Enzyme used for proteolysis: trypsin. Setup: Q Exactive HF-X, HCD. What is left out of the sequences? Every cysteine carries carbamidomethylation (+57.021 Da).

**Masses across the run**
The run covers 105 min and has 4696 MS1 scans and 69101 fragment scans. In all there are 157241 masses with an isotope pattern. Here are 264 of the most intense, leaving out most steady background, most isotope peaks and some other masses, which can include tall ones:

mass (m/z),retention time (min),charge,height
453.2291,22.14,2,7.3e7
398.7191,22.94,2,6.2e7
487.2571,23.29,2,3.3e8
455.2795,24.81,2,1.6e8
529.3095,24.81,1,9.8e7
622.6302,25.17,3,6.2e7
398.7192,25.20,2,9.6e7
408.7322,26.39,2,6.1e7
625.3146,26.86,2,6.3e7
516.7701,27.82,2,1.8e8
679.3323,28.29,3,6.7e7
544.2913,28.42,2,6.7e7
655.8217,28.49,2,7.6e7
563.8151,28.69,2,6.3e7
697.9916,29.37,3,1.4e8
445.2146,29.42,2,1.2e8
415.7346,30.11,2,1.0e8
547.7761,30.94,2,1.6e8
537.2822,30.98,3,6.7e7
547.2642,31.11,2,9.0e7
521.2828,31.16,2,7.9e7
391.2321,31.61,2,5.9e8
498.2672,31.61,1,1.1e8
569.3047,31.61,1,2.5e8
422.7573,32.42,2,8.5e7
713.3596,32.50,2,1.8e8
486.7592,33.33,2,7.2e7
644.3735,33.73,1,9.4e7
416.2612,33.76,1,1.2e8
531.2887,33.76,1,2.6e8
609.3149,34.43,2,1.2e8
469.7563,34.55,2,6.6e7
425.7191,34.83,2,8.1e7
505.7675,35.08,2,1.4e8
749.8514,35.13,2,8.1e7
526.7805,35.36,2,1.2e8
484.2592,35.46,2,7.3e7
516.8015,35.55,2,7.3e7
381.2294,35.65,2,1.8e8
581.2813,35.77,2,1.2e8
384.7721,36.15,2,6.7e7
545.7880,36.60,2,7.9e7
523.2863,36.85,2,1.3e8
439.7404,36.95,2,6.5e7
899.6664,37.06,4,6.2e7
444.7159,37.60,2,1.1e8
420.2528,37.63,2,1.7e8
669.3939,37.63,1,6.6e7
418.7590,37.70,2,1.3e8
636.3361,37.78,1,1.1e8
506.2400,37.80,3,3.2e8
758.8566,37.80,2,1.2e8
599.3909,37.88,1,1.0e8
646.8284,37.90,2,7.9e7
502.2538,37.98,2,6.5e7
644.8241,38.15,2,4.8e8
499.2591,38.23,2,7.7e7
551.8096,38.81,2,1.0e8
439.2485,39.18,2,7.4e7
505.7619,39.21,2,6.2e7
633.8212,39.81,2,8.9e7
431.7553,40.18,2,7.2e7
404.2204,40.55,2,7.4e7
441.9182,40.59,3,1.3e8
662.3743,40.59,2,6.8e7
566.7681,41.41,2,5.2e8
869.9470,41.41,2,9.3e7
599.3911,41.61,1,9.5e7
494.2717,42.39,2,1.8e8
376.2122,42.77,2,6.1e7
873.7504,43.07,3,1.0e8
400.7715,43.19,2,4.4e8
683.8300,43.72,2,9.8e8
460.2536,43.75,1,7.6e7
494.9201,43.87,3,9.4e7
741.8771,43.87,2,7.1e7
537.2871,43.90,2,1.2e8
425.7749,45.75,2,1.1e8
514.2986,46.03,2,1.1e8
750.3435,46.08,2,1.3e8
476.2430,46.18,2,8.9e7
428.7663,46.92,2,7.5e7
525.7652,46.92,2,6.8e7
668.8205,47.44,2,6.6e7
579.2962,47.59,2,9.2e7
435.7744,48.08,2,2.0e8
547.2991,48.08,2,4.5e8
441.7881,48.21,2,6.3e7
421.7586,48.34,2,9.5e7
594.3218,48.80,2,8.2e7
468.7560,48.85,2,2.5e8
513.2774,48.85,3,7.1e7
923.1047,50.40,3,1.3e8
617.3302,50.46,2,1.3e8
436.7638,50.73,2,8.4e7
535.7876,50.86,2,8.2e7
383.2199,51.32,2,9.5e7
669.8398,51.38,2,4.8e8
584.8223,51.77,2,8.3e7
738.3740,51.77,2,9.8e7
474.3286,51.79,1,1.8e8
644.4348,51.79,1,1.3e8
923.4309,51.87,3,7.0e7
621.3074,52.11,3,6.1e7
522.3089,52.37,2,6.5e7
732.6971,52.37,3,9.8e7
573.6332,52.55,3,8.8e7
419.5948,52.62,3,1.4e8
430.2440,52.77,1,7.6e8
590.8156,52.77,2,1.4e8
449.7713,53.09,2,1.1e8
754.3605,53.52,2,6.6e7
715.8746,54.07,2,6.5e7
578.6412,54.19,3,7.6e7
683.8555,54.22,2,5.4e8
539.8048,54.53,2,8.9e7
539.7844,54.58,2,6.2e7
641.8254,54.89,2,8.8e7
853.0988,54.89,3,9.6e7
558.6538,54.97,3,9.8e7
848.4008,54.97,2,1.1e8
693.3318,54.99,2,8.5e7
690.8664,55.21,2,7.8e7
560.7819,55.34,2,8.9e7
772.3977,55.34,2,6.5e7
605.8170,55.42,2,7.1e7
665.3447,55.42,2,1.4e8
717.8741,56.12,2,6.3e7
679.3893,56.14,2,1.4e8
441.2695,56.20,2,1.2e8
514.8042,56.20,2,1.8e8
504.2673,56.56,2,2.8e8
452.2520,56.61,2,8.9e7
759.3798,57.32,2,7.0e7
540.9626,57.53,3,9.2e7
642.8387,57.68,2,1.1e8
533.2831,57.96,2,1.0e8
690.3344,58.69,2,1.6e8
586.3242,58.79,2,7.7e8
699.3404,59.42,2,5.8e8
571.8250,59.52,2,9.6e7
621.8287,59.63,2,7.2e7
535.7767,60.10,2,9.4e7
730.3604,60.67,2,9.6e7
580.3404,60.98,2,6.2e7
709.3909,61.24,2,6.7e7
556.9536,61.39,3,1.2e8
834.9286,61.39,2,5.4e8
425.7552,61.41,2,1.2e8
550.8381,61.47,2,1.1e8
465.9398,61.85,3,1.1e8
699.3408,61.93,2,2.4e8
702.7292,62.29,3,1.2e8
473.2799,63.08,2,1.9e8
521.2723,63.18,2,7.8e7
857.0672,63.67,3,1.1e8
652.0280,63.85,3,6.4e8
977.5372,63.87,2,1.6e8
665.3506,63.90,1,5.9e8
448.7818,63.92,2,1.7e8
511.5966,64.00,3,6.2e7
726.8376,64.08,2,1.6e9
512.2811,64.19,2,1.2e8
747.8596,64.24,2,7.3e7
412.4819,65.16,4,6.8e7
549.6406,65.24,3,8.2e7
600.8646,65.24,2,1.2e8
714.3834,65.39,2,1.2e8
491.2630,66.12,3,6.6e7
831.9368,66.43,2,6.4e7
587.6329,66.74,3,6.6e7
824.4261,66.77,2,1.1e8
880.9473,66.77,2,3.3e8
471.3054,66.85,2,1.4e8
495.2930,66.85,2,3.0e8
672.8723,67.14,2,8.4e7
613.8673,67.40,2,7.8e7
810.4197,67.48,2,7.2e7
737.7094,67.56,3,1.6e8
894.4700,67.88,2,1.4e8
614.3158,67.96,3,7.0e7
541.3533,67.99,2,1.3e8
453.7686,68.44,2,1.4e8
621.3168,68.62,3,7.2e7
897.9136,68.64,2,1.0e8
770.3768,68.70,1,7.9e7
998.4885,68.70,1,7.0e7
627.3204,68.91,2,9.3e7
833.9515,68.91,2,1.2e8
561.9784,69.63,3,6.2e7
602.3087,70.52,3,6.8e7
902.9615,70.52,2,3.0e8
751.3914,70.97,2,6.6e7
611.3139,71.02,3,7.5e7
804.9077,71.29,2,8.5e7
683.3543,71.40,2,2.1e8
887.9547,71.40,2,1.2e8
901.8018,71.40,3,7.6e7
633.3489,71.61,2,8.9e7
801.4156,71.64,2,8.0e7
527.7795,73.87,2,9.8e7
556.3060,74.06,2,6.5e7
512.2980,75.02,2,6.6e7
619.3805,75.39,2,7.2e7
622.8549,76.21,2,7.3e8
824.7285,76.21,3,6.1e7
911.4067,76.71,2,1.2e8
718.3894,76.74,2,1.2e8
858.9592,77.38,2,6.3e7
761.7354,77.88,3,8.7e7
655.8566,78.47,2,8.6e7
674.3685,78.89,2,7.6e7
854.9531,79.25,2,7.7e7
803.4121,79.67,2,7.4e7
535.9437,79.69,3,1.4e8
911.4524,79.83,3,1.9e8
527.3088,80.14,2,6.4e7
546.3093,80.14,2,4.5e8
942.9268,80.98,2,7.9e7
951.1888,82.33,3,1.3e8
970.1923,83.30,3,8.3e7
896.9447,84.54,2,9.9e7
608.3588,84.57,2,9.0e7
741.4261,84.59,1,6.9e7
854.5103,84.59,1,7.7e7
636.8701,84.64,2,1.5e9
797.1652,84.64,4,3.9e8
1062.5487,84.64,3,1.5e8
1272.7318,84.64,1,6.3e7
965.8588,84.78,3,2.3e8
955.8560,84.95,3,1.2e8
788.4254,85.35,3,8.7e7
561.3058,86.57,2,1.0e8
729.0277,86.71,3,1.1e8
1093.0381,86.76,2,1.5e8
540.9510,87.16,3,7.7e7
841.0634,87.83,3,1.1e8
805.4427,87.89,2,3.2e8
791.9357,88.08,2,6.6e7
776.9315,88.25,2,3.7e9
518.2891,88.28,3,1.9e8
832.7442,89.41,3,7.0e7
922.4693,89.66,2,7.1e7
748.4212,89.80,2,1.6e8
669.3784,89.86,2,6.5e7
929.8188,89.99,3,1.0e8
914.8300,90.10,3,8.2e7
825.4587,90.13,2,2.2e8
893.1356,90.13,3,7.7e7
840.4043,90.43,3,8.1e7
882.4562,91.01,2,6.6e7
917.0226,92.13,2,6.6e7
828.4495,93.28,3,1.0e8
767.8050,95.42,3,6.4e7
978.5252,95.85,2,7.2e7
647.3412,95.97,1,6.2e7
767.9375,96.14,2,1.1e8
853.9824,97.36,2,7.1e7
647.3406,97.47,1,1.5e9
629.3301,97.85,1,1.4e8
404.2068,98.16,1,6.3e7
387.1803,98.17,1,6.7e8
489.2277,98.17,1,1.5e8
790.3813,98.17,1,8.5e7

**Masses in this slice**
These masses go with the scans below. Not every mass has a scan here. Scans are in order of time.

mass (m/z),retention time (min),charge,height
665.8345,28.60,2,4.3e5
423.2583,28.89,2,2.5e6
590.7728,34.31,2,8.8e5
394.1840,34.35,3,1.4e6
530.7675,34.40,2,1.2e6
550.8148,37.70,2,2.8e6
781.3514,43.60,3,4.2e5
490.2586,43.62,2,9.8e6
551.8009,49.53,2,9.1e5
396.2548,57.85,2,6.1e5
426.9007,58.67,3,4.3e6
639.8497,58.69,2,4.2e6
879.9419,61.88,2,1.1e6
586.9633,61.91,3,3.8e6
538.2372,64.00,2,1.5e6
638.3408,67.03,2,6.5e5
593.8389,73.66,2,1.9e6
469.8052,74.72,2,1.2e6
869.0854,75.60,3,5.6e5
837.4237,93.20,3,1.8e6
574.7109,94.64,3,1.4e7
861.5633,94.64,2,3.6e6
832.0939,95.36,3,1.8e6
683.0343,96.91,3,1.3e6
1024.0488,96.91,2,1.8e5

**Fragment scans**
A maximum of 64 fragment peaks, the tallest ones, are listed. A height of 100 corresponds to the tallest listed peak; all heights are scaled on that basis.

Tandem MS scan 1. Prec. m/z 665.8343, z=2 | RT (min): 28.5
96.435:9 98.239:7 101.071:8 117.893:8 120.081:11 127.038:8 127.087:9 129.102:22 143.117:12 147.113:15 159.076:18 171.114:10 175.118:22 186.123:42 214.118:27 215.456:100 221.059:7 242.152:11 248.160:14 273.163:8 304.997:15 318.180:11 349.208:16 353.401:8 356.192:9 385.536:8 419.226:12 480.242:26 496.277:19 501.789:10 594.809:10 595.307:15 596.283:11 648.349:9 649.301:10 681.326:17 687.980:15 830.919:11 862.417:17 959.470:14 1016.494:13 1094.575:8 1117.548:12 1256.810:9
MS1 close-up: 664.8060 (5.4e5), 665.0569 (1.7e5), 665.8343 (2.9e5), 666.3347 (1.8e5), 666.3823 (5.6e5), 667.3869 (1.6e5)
Rank 1: not identified

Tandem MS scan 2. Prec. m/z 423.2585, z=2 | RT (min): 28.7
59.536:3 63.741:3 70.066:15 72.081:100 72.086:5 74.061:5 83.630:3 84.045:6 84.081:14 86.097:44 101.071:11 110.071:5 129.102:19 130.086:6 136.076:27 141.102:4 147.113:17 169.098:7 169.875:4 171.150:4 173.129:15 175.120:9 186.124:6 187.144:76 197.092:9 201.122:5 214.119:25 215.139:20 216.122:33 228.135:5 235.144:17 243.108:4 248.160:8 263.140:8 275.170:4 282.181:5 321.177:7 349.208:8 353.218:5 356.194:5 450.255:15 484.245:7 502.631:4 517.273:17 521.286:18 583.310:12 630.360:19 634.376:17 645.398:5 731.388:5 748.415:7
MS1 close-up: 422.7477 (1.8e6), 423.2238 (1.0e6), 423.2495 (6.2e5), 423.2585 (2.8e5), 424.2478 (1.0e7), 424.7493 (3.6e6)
Rank 1: unknown

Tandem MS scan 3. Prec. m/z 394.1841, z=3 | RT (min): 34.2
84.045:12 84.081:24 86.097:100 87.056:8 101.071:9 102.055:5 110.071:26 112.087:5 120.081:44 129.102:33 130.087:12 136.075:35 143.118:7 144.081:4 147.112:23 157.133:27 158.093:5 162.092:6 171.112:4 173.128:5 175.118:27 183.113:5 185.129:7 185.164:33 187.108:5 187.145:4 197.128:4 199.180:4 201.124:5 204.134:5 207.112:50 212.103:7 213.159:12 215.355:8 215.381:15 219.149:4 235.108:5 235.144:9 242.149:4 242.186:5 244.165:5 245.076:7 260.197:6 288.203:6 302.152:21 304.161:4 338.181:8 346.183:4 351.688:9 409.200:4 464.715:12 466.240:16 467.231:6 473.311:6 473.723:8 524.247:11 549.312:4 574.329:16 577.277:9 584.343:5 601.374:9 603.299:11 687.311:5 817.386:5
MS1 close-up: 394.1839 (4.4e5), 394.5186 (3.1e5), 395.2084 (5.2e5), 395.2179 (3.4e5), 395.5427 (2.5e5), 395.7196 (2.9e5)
Rank 1: SFEDVHQYR - confident
Peak labels:
84.05	E-H2O immonium
101.07	Q immonium
102.06	E immonium
110.07	H immonium
112.09	R-NH3 immonium
120.08	F immonium
136.08	Y immonium
158.09	y1-NH3
175.12	y1
207.11	a2
235.11	b2
302.15	y4^2
338.18	y2
351.69	y5^2
409.20	y6^2
464.72	y7-H2O^2
466.24	y3
473.72	y7^2
603.30	y4
817.39	y6

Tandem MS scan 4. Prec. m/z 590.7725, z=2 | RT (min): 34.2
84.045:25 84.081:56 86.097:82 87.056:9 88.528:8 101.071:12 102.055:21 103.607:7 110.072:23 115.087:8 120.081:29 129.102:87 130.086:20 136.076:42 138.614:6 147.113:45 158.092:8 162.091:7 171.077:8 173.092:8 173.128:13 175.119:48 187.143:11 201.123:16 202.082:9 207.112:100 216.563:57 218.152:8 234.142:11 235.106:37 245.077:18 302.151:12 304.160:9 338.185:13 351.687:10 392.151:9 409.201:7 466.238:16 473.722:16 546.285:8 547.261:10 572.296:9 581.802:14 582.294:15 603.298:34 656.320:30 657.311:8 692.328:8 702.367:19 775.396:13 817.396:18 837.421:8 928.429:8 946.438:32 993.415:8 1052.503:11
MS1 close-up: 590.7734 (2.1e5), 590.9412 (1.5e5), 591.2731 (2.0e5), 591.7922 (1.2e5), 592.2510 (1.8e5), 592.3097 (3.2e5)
The same neutral mass as scan 3, at another charge and at about the same time. The peaks in common include scan 3's y2, y3, y4, y4^2, y5^2, y6, y6^2 and y7^2.
Rank 1: SFEDVHQYR - confident
Peak labels:
84.05	E-H2O immonium
101.07	Q immonium
102.06	E immonium
110.07	H immonium
120.08	F immonium
136.08	Y immonium
158.09	y1-NH3
175.12	y1
207.11	a2
235.11	b2
245.08	internal ED
302.15	y4^2
338.19	y2
351.69	y5^2
409.20	y6^2
466.24	y3
473.72	y7^2
547.26	y8^2
603.30	y4
702.37	y5
817.40	y6
928.43	y7-H2O
946.44	y7

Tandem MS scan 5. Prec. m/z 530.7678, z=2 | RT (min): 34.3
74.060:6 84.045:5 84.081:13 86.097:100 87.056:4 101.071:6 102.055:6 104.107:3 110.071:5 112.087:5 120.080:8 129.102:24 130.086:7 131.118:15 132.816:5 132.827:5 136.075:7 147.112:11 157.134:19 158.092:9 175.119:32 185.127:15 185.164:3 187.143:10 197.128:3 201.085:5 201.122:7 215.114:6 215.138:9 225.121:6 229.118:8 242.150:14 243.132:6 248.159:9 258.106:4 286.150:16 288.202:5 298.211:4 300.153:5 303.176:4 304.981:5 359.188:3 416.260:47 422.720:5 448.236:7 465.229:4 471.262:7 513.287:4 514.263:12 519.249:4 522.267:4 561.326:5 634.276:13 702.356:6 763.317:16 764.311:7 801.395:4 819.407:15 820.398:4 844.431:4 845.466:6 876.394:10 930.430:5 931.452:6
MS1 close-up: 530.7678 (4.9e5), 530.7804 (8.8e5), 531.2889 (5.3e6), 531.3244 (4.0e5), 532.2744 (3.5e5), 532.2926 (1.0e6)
Rank 1: unassigned

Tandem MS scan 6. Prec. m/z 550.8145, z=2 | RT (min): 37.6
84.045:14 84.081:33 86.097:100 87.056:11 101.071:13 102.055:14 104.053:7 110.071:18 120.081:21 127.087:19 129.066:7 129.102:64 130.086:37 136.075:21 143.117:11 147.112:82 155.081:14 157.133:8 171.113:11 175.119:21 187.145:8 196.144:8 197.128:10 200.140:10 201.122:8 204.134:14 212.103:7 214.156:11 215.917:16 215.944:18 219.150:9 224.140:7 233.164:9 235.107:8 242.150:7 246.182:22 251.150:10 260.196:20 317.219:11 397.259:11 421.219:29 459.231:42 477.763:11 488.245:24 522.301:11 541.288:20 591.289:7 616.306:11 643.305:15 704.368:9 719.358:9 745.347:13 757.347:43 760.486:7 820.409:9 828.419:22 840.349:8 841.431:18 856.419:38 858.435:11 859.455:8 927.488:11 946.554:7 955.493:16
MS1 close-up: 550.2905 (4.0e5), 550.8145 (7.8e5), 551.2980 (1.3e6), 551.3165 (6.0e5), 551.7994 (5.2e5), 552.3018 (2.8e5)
Rank 1: GPGEHLIHIK - confident
Peak labels:
84.05	E-H2O immonium
84.08	K-NH3 immonium
86.10	L/I immonium
102.06	E immonium
110.07	H immonium
127.09	a2
129.10	y1-H2O
130.09	y1-NH3
147.11	y1
155.08	b2
212.10	b3
260.20	y2
397.26	y3
421.22	b8^2
477.76	b9^2
522.30	y9^2
591.29	b6
704.37	b7
760.49	y6
841.43	b8
946.55	y8

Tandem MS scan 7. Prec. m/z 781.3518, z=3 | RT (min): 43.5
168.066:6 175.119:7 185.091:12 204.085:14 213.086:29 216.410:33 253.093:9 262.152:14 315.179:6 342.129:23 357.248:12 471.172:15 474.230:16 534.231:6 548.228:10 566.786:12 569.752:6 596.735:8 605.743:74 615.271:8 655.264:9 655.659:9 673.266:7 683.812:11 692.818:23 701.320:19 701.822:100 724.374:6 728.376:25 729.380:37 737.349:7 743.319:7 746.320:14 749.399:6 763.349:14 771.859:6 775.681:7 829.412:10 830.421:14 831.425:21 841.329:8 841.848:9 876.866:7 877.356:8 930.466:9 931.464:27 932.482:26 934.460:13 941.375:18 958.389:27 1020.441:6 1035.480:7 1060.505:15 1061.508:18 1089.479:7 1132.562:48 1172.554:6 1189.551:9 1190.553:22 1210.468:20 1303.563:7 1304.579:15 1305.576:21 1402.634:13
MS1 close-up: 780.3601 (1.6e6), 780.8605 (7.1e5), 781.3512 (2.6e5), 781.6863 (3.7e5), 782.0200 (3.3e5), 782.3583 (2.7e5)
Rank 1: not identified

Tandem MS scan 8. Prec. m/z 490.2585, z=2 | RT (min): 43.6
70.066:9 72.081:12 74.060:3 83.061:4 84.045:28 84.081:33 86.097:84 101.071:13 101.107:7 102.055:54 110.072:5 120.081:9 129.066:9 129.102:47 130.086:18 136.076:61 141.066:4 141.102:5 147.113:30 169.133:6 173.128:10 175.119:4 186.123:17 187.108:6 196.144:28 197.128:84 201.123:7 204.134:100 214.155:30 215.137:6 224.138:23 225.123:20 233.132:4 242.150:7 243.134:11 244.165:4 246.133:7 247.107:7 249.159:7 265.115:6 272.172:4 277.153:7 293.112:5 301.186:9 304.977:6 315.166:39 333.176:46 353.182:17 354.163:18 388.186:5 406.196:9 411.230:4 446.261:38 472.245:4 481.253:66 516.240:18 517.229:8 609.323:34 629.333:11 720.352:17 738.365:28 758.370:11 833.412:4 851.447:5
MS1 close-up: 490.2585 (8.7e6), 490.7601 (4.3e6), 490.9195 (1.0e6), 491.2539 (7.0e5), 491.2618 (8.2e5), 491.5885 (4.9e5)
Rank 1: unidentified

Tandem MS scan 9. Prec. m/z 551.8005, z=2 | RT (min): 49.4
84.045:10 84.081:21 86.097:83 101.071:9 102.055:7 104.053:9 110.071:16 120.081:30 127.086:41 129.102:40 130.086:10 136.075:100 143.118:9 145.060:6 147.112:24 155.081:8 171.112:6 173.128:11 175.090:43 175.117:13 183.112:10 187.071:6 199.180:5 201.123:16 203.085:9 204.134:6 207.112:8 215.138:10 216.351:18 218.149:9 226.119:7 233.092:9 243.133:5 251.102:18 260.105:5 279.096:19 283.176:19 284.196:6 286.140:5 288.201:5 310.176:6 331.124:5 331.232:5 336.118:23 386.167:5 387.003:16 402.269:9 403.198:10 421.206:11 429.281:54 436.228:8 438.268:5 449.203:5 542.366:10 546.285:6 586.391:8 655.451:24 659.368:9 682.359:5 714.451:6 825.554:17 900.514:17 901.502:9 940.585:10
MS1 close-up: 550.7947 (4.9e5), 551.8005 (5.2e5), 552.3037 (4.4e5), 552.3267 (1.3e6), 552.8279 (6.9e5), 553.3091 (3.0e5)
Rank 1: AMGEQAIALAK - confident
Peak labels:
84.05	E-H2O immonium
84.08	K-NH3 immonium
86.10	L/I immonium
101.07	Q immonium
102.06	E immonium
104.05	M immonium
129.10	y1-H2O
130.09	y1-NH3
147.11	y1
175.09	a2
201.12	y2-NH3
203.09	b2
218.15	y2
260.11	b3
331.23	y3
386.17	internal GEQA
402.27	y4
586.39	y6
714.45	y7
900.51	y9

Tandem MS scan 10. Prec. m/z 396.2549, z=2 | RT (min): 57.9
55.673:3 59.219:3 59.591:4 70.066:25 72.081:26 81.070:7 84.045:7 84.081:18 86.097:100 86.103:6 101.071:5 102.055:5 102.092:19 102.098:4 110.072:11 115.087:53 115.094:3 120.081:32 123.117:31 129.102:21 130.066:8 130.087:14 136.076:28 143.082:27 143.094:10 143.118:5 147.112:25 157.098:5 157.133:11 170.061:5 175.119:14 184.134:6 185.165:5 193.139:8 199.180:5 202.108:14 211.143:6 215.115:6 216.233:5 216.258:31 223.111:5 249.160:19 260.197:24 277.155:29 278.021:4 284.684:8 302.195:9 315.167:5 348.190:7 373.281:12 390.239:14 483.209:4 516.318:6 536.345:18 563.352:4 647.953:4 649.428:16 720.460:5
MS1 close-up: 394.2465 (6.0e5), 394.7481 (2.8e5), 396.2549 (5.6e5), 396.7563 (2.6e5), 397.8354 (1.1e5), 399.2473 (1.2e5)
Rank 1: AALYLIK - doubtful; or AALYILK - doubtful; or AALYLLK - doubtful
Peak labels (first sequence):
84.08	K-NH3 immonium
86.10	L/I immonium
115.09	a2
129.10	y1-H2O
130.09	y1-NH3
136.08	Y immonium
143.08	b2
147.11	y1
260.20	y2
348.19	internal ALY
373.28	y3
390.24	internal LYL
536.35	y4
649.43	y5
720.46	y6

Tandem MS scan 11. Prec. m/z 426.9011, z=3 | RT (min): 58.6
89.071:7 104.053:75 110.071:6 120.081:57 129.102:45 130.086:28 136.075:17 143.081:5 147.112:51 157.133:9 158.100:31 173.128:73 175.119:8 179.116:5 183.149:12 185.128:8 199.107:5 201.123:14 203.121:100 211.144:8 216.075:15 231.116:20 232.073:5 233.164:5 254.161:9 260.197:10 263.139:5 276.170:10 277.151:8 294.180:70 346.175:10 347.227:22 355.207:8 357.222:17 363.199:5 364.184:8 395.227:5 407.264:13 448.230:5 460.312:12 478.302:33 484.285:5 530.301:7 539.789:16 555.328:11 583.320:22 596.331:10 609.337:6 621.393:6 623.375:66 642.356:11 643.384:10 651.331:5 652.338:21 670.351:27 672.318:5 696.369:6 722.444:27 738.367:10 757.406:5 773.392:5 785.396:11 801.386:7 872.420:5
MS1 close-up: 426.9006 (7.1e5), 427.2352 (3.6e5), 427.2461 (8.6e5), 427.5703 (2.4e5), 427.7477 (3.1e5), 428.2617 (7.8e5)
Rank 1: SLRPESMAIFK - confident
Peak labels:
104.05	M immonium
120.08	F immonium
129.10	y1-H2O
130.09	y1-NH3
147.11	y1
157.13	internal AI-CO
173.13	a2
179.12	b3^2
185.13	internal AI
201.12	b2
254.16	internal RP
276.17	y2-H2O
277.15	y2-NH3
294.18	y2
357.22	b3
407.26	y3
478.30	y4
539.79	y9^2
583.32	b5
596.33	y10^2
609.34	y5
642.36	a6
652.34	b6-H2O
670.35	b6
696.37	y6
773.39	a7
801.39	b7
872.42	b8

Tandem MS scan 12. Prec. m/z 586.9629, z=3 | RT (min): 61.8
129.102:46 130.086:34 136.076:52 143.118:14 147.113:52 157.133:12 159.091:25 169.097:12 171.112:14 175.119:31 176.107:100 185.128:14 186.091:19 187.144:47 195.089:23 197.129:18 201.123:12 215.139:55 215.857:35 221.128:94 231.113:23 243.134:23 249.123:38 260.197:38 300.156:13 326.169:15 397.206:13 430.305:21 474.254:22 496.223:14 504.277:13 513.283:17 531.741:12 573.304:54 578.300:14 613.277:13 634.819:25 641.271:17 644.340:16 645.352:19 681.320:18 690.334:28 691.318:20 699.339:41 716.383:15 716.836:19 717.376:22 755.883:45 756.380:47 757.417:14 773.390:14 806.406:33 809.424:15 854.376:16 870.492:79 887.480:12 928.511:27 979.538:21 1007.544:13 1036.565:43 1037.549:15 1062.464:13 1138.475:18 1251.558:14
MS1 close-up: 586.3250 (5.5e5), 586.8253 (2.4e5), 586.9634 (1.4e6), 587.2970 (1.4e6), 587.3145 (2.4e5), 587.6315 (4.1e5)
Rank 1: FNIDCTHPVEDGILK isolated at M+1 - fairly confident; or FN[Deamidated]IDCTHPVEDGILK - doubtful
Peak labels (first sequence):
129.10	y1-H2O
130.09	y1-NH3
147.11	y1
187.14	y3^2
260.20	y2
430.31	y4
504.28	y9^2
634.82	y11^2
870.49	y8
1007.54	y9

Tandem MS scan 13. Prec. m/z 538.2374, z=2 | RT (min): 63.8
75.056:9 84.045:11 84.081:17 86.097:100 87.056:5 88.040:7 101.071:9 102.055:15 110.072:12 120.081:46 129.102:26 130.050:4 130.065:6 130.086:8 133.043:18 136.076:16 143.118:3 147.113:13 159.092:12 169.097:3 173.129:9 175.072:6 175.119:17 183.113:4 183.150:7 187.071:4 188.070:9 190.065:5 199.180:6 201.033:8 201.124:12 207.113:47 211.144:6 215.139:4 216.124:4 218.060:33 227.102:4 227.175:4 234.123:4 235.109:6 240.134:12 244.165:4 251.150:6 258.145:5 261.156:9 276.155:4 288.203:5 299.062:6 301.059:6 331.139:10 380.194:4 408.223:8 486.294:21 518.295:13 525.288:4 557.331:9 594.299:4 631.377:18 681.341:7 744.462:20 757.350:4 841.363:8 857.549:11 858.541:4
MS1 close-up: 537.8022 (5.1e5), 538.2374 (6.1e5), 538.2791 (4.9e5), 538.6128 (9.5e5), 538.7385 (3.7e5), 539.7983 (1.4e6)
Rank 1: SFCSWFNK - confident
Peak labels:
84.08	K-NH3 immonium
87.06	N immonium
120.08	F immonium
129.10	y1-H2O
130.09	y1-NH3
133.04	C(cam) immonium
147.11	y1
159.09	W immonium
207.11	a2
235.11	b2
261.16	y2
408.22	y3
594.30	y4
681.34	y5
841.36	y6

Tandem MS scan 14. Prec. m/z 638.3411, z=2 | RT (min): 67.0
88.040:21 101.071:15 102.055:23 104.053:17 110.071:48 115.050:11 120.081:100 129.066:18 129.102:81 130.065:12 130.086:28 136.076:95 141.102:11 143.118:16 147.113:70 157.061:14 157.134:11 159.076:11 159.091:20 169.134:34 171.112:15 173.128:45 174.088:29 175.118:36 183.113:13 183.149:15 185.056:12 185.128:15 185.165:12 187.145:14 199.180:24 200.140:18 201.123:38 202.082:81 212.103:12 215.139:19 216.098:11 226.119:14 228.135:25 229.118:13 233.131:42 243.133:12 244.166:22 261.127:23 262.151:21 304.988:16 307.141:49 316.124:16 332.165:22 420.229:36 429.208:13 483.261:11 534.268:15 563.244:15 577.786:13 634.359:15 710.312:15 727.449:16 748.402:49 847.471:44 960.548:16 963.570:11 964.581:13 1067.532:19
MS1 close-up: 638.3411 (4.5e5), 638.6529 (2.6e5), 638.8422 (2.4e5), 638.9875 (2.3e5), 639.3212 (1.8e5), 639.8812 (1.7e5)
Rank 1: NSNLVNTLLCK - confident
Peak labels:
129.10	y1-H2O
130.09	y1-NH3
147.11	y1
174.09	a2
185.06	b2-NH3
202.08	b2
307.14	y2
316.12	b3
420.23	y3
429.21	b4
634.36	y5
748.40	y6
847.47	y7
960.55	y8

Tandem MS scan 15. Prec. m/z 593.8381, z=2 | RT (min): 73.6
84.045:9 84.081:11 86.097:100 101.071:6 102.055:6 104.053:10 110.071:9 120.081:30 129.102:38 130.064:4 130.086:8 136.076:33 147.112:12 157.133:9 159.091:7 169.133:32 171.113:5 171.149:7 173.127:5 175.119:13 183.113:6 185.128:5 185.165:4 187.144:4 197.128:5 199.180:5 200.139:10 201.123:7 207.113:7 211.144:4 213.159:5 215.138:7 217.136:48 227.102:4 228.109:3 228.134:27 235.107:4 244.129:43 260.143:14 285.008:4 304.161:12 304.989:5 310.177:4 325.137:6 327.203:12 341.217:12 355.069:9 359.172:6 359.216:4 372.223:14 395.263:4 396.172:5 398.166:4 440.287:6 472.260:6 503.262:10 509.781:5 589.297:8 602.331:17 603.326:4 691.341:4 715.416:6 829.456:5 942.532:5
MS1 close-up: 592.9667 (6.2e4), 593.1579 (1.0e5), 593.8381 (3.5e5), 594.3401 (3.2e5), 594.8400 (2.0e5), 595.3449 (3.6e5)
Rank 1: unassigned

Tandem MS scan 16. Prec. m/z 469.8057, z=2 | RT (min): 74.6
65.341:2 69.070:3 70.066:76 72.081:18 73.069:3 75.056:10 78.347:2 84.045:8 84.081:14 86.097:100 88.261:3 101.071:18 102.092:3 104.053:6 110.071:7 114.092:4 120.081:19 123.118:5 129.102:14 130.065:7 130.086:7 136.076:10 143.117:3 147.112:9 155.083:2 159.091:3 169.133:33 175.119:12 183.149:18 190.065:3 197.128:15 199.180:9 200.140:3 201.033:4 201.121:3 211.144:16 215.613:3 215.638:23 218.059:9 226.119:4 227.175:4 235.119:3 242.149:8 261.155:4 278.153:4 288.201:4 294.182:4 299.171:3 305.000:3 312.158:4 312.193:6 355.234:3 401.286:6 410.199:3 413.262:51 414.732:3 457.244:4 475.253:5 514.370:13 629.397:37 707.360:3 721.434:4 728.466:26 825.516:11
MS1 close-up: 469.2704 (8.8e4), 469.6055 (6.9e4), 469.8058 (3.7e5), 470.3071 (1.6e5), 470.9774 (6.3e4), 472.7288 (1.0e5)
Rank 1: LPVDLIIR - tentative; or LPVDLLIR - tentative
Peak labels (first sequence):
70.07	P immonium
72.08	V immonium
86.10	L/I immonium
169.13	internal PV-CO
175.12	y1
183.15	a2
197.13	internal PV
199.18	internal LI-CO
211.14	b2
227.18	internal LI
288.20	y2
401.29	y3
413.26	y7^2
514.37	y4
629.40	y5
728.47	y6
825.52	y7

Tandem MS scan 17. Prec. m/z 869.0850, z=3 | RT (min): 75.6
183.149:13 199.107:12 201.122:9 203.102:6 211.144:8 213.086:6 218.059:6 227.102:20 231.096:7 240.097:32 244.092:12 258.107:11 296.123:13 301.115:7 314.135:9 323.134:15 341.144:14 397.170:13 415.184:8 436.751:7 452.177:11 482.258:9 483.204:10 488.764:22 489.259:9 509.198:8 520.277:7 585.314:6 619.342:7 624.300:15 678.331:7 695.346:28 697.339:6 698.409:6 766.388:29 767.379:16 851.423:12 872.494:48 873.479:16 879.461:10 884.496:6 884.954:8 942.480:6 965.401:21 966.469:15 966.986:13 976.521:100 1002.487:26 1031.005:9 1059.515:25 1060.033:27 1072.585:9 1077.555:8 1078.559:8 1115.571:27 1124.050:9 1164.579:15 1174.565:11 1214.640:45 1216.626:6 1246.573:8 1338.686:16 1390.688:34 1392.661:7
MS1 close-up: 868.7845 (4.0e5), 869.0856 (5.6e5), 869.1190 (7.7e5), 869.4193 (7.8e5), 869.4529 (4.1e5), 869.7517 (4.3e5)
Rank 1: unknown

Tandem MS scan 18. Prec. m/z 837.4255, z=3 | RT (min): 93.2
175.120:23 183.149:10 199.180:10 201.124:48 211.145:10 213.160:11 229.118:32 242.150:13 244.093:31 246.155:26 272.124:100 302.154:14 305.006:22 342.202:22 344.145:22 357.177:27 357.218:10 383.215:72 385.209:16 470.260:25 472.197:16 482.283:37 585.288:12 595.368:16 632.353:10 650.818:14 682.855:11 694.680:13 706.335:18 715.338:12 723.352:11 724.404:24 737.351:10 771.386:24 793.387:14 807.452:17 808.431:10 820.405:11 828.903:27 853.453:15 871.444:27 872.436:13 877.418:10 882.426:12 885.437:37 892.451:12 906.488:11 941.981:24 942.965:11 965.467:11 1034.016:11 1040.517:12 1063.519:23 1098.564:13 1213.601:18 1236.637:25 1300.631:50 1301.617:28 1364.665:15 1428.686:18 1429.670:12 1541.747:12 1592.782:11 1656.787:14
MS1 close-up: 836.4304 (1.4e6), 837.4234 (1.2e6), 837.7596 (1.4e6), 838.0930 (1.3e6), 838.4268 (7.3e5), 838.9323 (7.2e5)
Rank 1: GVDLDQLLDLQSDNLM[Oxidation]ELVHAR - confident
Peak labels:
175.12	y1
201.12	internal DL-CO
213.16	internal LV
229.12	internal DL
242.15	internal QL
244.09	internal DQ
246.16	y2
272.12	b3
342.20	internal LLD
344.15	internal DLD
357.18	internal LDQ
383.22	y3
385.21	b4
470.26	internal LDQL
482.28	y4
595.37	y5
650.82	y11^2
706.34	y12-NH3^2
724.40	y6
771.39	y13^2
820.41	y14-NH3^2
828.90	y14^2
871.44	y7
885.44	y15^2
941.98	y16^2
1063.52	y18^2
1098.56	y9
1213.60	y10
1236.64	y11-CH4SO
1300.63	y11
1428.69	y12
1541.75	y13
1656.79	y14

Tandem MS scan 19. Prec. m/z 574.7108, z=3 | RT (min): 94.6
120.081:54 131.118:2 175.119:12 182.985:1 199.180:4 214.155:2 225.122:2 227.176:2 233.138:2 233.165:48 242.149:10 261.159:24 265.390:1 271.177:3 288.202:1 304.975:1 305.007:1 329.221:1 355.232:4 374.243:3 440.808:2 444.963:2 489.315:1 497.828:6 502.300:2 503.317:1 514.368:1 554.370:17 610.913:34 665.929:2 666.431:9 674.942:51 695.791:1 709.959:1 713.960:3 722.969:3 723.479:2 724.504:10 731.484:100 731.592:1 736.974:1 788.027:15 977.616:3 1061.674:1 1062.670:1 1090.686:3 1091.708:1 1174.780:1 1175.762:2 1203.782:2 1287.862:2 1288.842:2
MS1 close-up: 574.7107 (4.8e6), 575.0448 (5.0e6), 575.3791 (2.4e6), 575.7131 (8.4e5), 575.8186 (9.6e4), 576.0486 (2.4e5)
Rank 1: FLLQLINRPLLILR - confident
Peak labels:
120.08	F immonium
175.12	y1
199.18	internal LL-CO
214.16	internal LQ-CO
227.18	internal LL
233.17	a2
242.15	internal LQ
261.16	b2
271.18	y2-NH3
288.20	y2
355.23	internal LLQ
374.24	b3
440.81	y7^2
489.32	y8-NH3^2
497.83	y8^2
502.30	b4
514.37	y4
554.37	y9^2
610.91	y10^2
666.43	y11-NH3^2
674.94	y11^2
722.97	y12-NH3^2
724.50	y6
731.48	y12^2
788.03	y13^2
977.62	y8-NH3
1203.78	y10-NH3

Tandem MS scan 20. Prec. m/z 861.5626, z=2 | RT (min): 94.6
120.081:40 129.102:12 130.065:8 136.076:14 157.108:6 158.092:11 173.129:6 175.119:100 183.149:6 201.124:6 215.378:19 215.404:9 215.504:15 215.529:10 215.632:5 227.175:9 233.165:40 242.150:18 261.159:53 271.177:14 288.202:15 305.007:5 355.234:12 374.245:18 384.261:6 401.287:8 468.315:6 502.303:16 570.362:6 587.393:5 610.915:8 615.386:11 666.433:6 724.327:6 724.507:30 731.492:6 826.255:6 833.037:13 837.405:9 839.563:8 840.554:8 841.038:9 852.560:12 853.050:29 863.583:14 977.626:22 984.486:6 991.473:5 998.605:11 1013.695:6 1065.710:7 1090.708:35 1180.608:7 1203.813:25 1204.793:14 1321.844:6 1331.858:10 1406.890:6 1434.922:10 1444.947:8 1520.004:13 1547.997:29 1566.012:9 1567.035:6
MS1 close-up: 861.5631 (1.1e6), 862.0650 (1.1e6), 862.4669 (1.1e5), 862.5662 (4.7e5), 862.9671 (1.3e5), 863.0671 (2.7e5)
Same neutral mass as scan 19, at another charge and at about the same time. The peaks in common include that scan's b2, b3, b4, y1, y2, y6, y10^2 and y12^2.
Rank 1: FLLQLINRPLLILR - confident
Peak labels:
120.08	F immonium
157.11	y1-H2O
158.09	y1-NH3
175.12	y1
227.18	internal LL
233.17	a2
242.15	internal LQ
261.16	b2
271.18	y2-NH3
288.20	y2
355.23	internal LLQ
374.25	b3
384.26	y3-NH3
401.29	y3
468.32	internal LLQL
502.30	b4
587.39	a5
610.92	y10^2
615.39	b5
666.43	y11-NH3^2
724.51	y6
731.49	y12^2
852.56	precursor-H2O^2
853.05	precursor-NH3^2
863.58	y7-NH3
977.63	y8-NH3
998.61	b8
1090.71	y9-NH3
1321.84	b11
1331.86	y11-NH3
1434.92	b12
1444.95	y12-NH3
1520.00	a13
1548.00	b13

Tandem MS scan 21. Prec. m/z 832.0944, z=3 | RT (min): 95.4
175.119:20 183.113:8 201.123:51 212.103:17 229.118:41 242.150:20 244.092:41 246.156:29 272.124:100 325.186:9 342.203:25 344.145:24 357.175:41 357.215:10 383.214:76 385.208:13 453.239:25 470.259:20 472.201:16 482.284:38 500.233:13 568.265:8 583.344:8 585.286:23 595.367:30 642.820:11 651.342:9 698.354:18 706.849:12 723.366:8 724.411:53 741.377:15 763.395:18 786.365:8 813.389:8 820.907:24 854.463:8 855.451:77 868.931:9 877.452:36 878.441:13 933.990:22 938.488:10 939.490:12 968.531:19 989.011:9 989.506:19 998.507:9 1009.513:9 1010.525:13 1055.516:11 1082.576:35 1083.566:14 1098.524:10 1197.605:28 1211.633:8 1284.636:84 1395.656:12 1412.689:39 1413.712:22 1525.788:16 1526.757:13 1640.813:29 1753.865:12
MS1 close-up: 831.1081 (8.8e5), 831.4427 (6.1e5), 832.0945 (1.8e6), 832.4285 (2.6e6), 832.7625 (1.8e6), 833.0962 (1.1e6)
Against scan 18, this peptide measures about 15.99 Da lighter. The peaks in common include that scan's b3, b4, y1, y2, y3, y4, y5 and y6. Moved by the same mass, divided by the ion's charge: that scan's y7 to 855.45, y10 to 1197.61, y11 to 1284.64, y11^2 to 642.82, y13^2 to 763.40.
Rank 1: GVDLDQLLDLQSDNLMELVHAR - confident
Peak labels:
175.12	y1
201.12	internal DL-CO
229.12	internal DL
242.15	internal QL
244.09	internal DQ
246.16	y2
272.12	b3
342.20	internal LLD
344.15	internal DLD
357.18	internal LDQ
357.22	a4
383.21	y3
385.21	b4
470.26	internal LDQL
472.20	internal DLDQ
482.28	y4
500.23	b5
595.37	y5
642.82	y11^2
706.85	y12^2
723.37	b7-H2O
724.41	y6
741.38	b7
763.40	y13^2
820.91	y14^2
854.46	b8
855.45	y7
868.93	y15-NH3^2
877.45	y15^2
933.99	y16^2
968.53	y8
989.01	y17-H2O^2
989.51	y17-NH3^2
1082.58	b10
1197.61	y10
1284.64	y11
1395.66	b13-NH3
1412.69	b13
1525.79	y13
1640.81	y14

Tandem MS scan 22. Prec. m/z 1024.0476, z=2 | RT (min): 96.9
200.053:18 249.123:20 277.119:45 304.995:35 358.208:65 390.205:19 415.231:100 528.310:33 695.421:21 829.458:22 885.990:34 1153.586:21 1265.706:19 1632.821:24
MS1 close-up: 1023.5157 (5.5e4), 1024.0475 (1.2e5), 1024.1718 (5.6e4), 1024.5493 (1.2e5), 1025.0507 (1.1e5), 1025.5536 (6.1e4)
Rank 1: FEIFNMFHNILLLGPGGK - fairly confident
Peak labels:
249.12	a2
277.12	b2
358.21	y4
390.21	b3
415.23	y5
528.31	y6
829.46	y15^2
885.99	y16^2

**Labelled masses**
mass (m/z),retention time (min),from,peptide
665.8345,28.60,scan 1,unknown
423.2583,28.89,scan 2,unknown
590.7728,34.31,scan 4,SFEDVHQYR
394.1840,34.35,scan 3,SFEDVHQYR
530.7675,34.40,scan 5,unknown
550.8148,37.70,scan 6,GPGEHLIHIK
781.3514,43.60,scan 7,unknown
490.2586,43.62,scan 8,unknown
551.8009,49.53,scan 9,AMGEQAIALAK
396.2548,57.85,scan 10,AALYLIK (I or L uncertain)
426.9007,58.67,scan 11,SLRPESMAIFK
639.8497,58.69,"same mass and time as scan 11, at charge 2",SLRPESMAIFK
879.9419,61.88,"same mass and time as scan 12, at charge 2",FNIDCTHPVEDGILK isolated at M+1
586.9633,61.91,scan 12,FNIDCTHPVEDGILK isolated at M+1
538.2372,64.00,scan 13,SFCSWFNK
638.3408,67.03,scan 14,NSNLVNTLLCK
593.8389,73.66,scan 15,unknown
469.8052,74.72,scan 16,LPVDLIIR (I or L uncertain)
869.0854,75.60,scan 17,unknown
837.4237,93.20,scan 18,GVDLDQLLDLQSDNLM[Oxidation]ELVHAR
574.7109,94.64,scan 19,FLLQLINRPLLILR
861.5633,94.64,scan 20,FLLQLINRPLLILR
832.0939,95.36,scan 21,GVDLDQLLDLQSDNLMELVHAR
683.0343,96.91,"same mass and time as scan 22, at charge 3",FEIFNMFHNILLLGPGGK
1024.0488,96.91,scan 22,FEIFNMFHNILLLGPGGK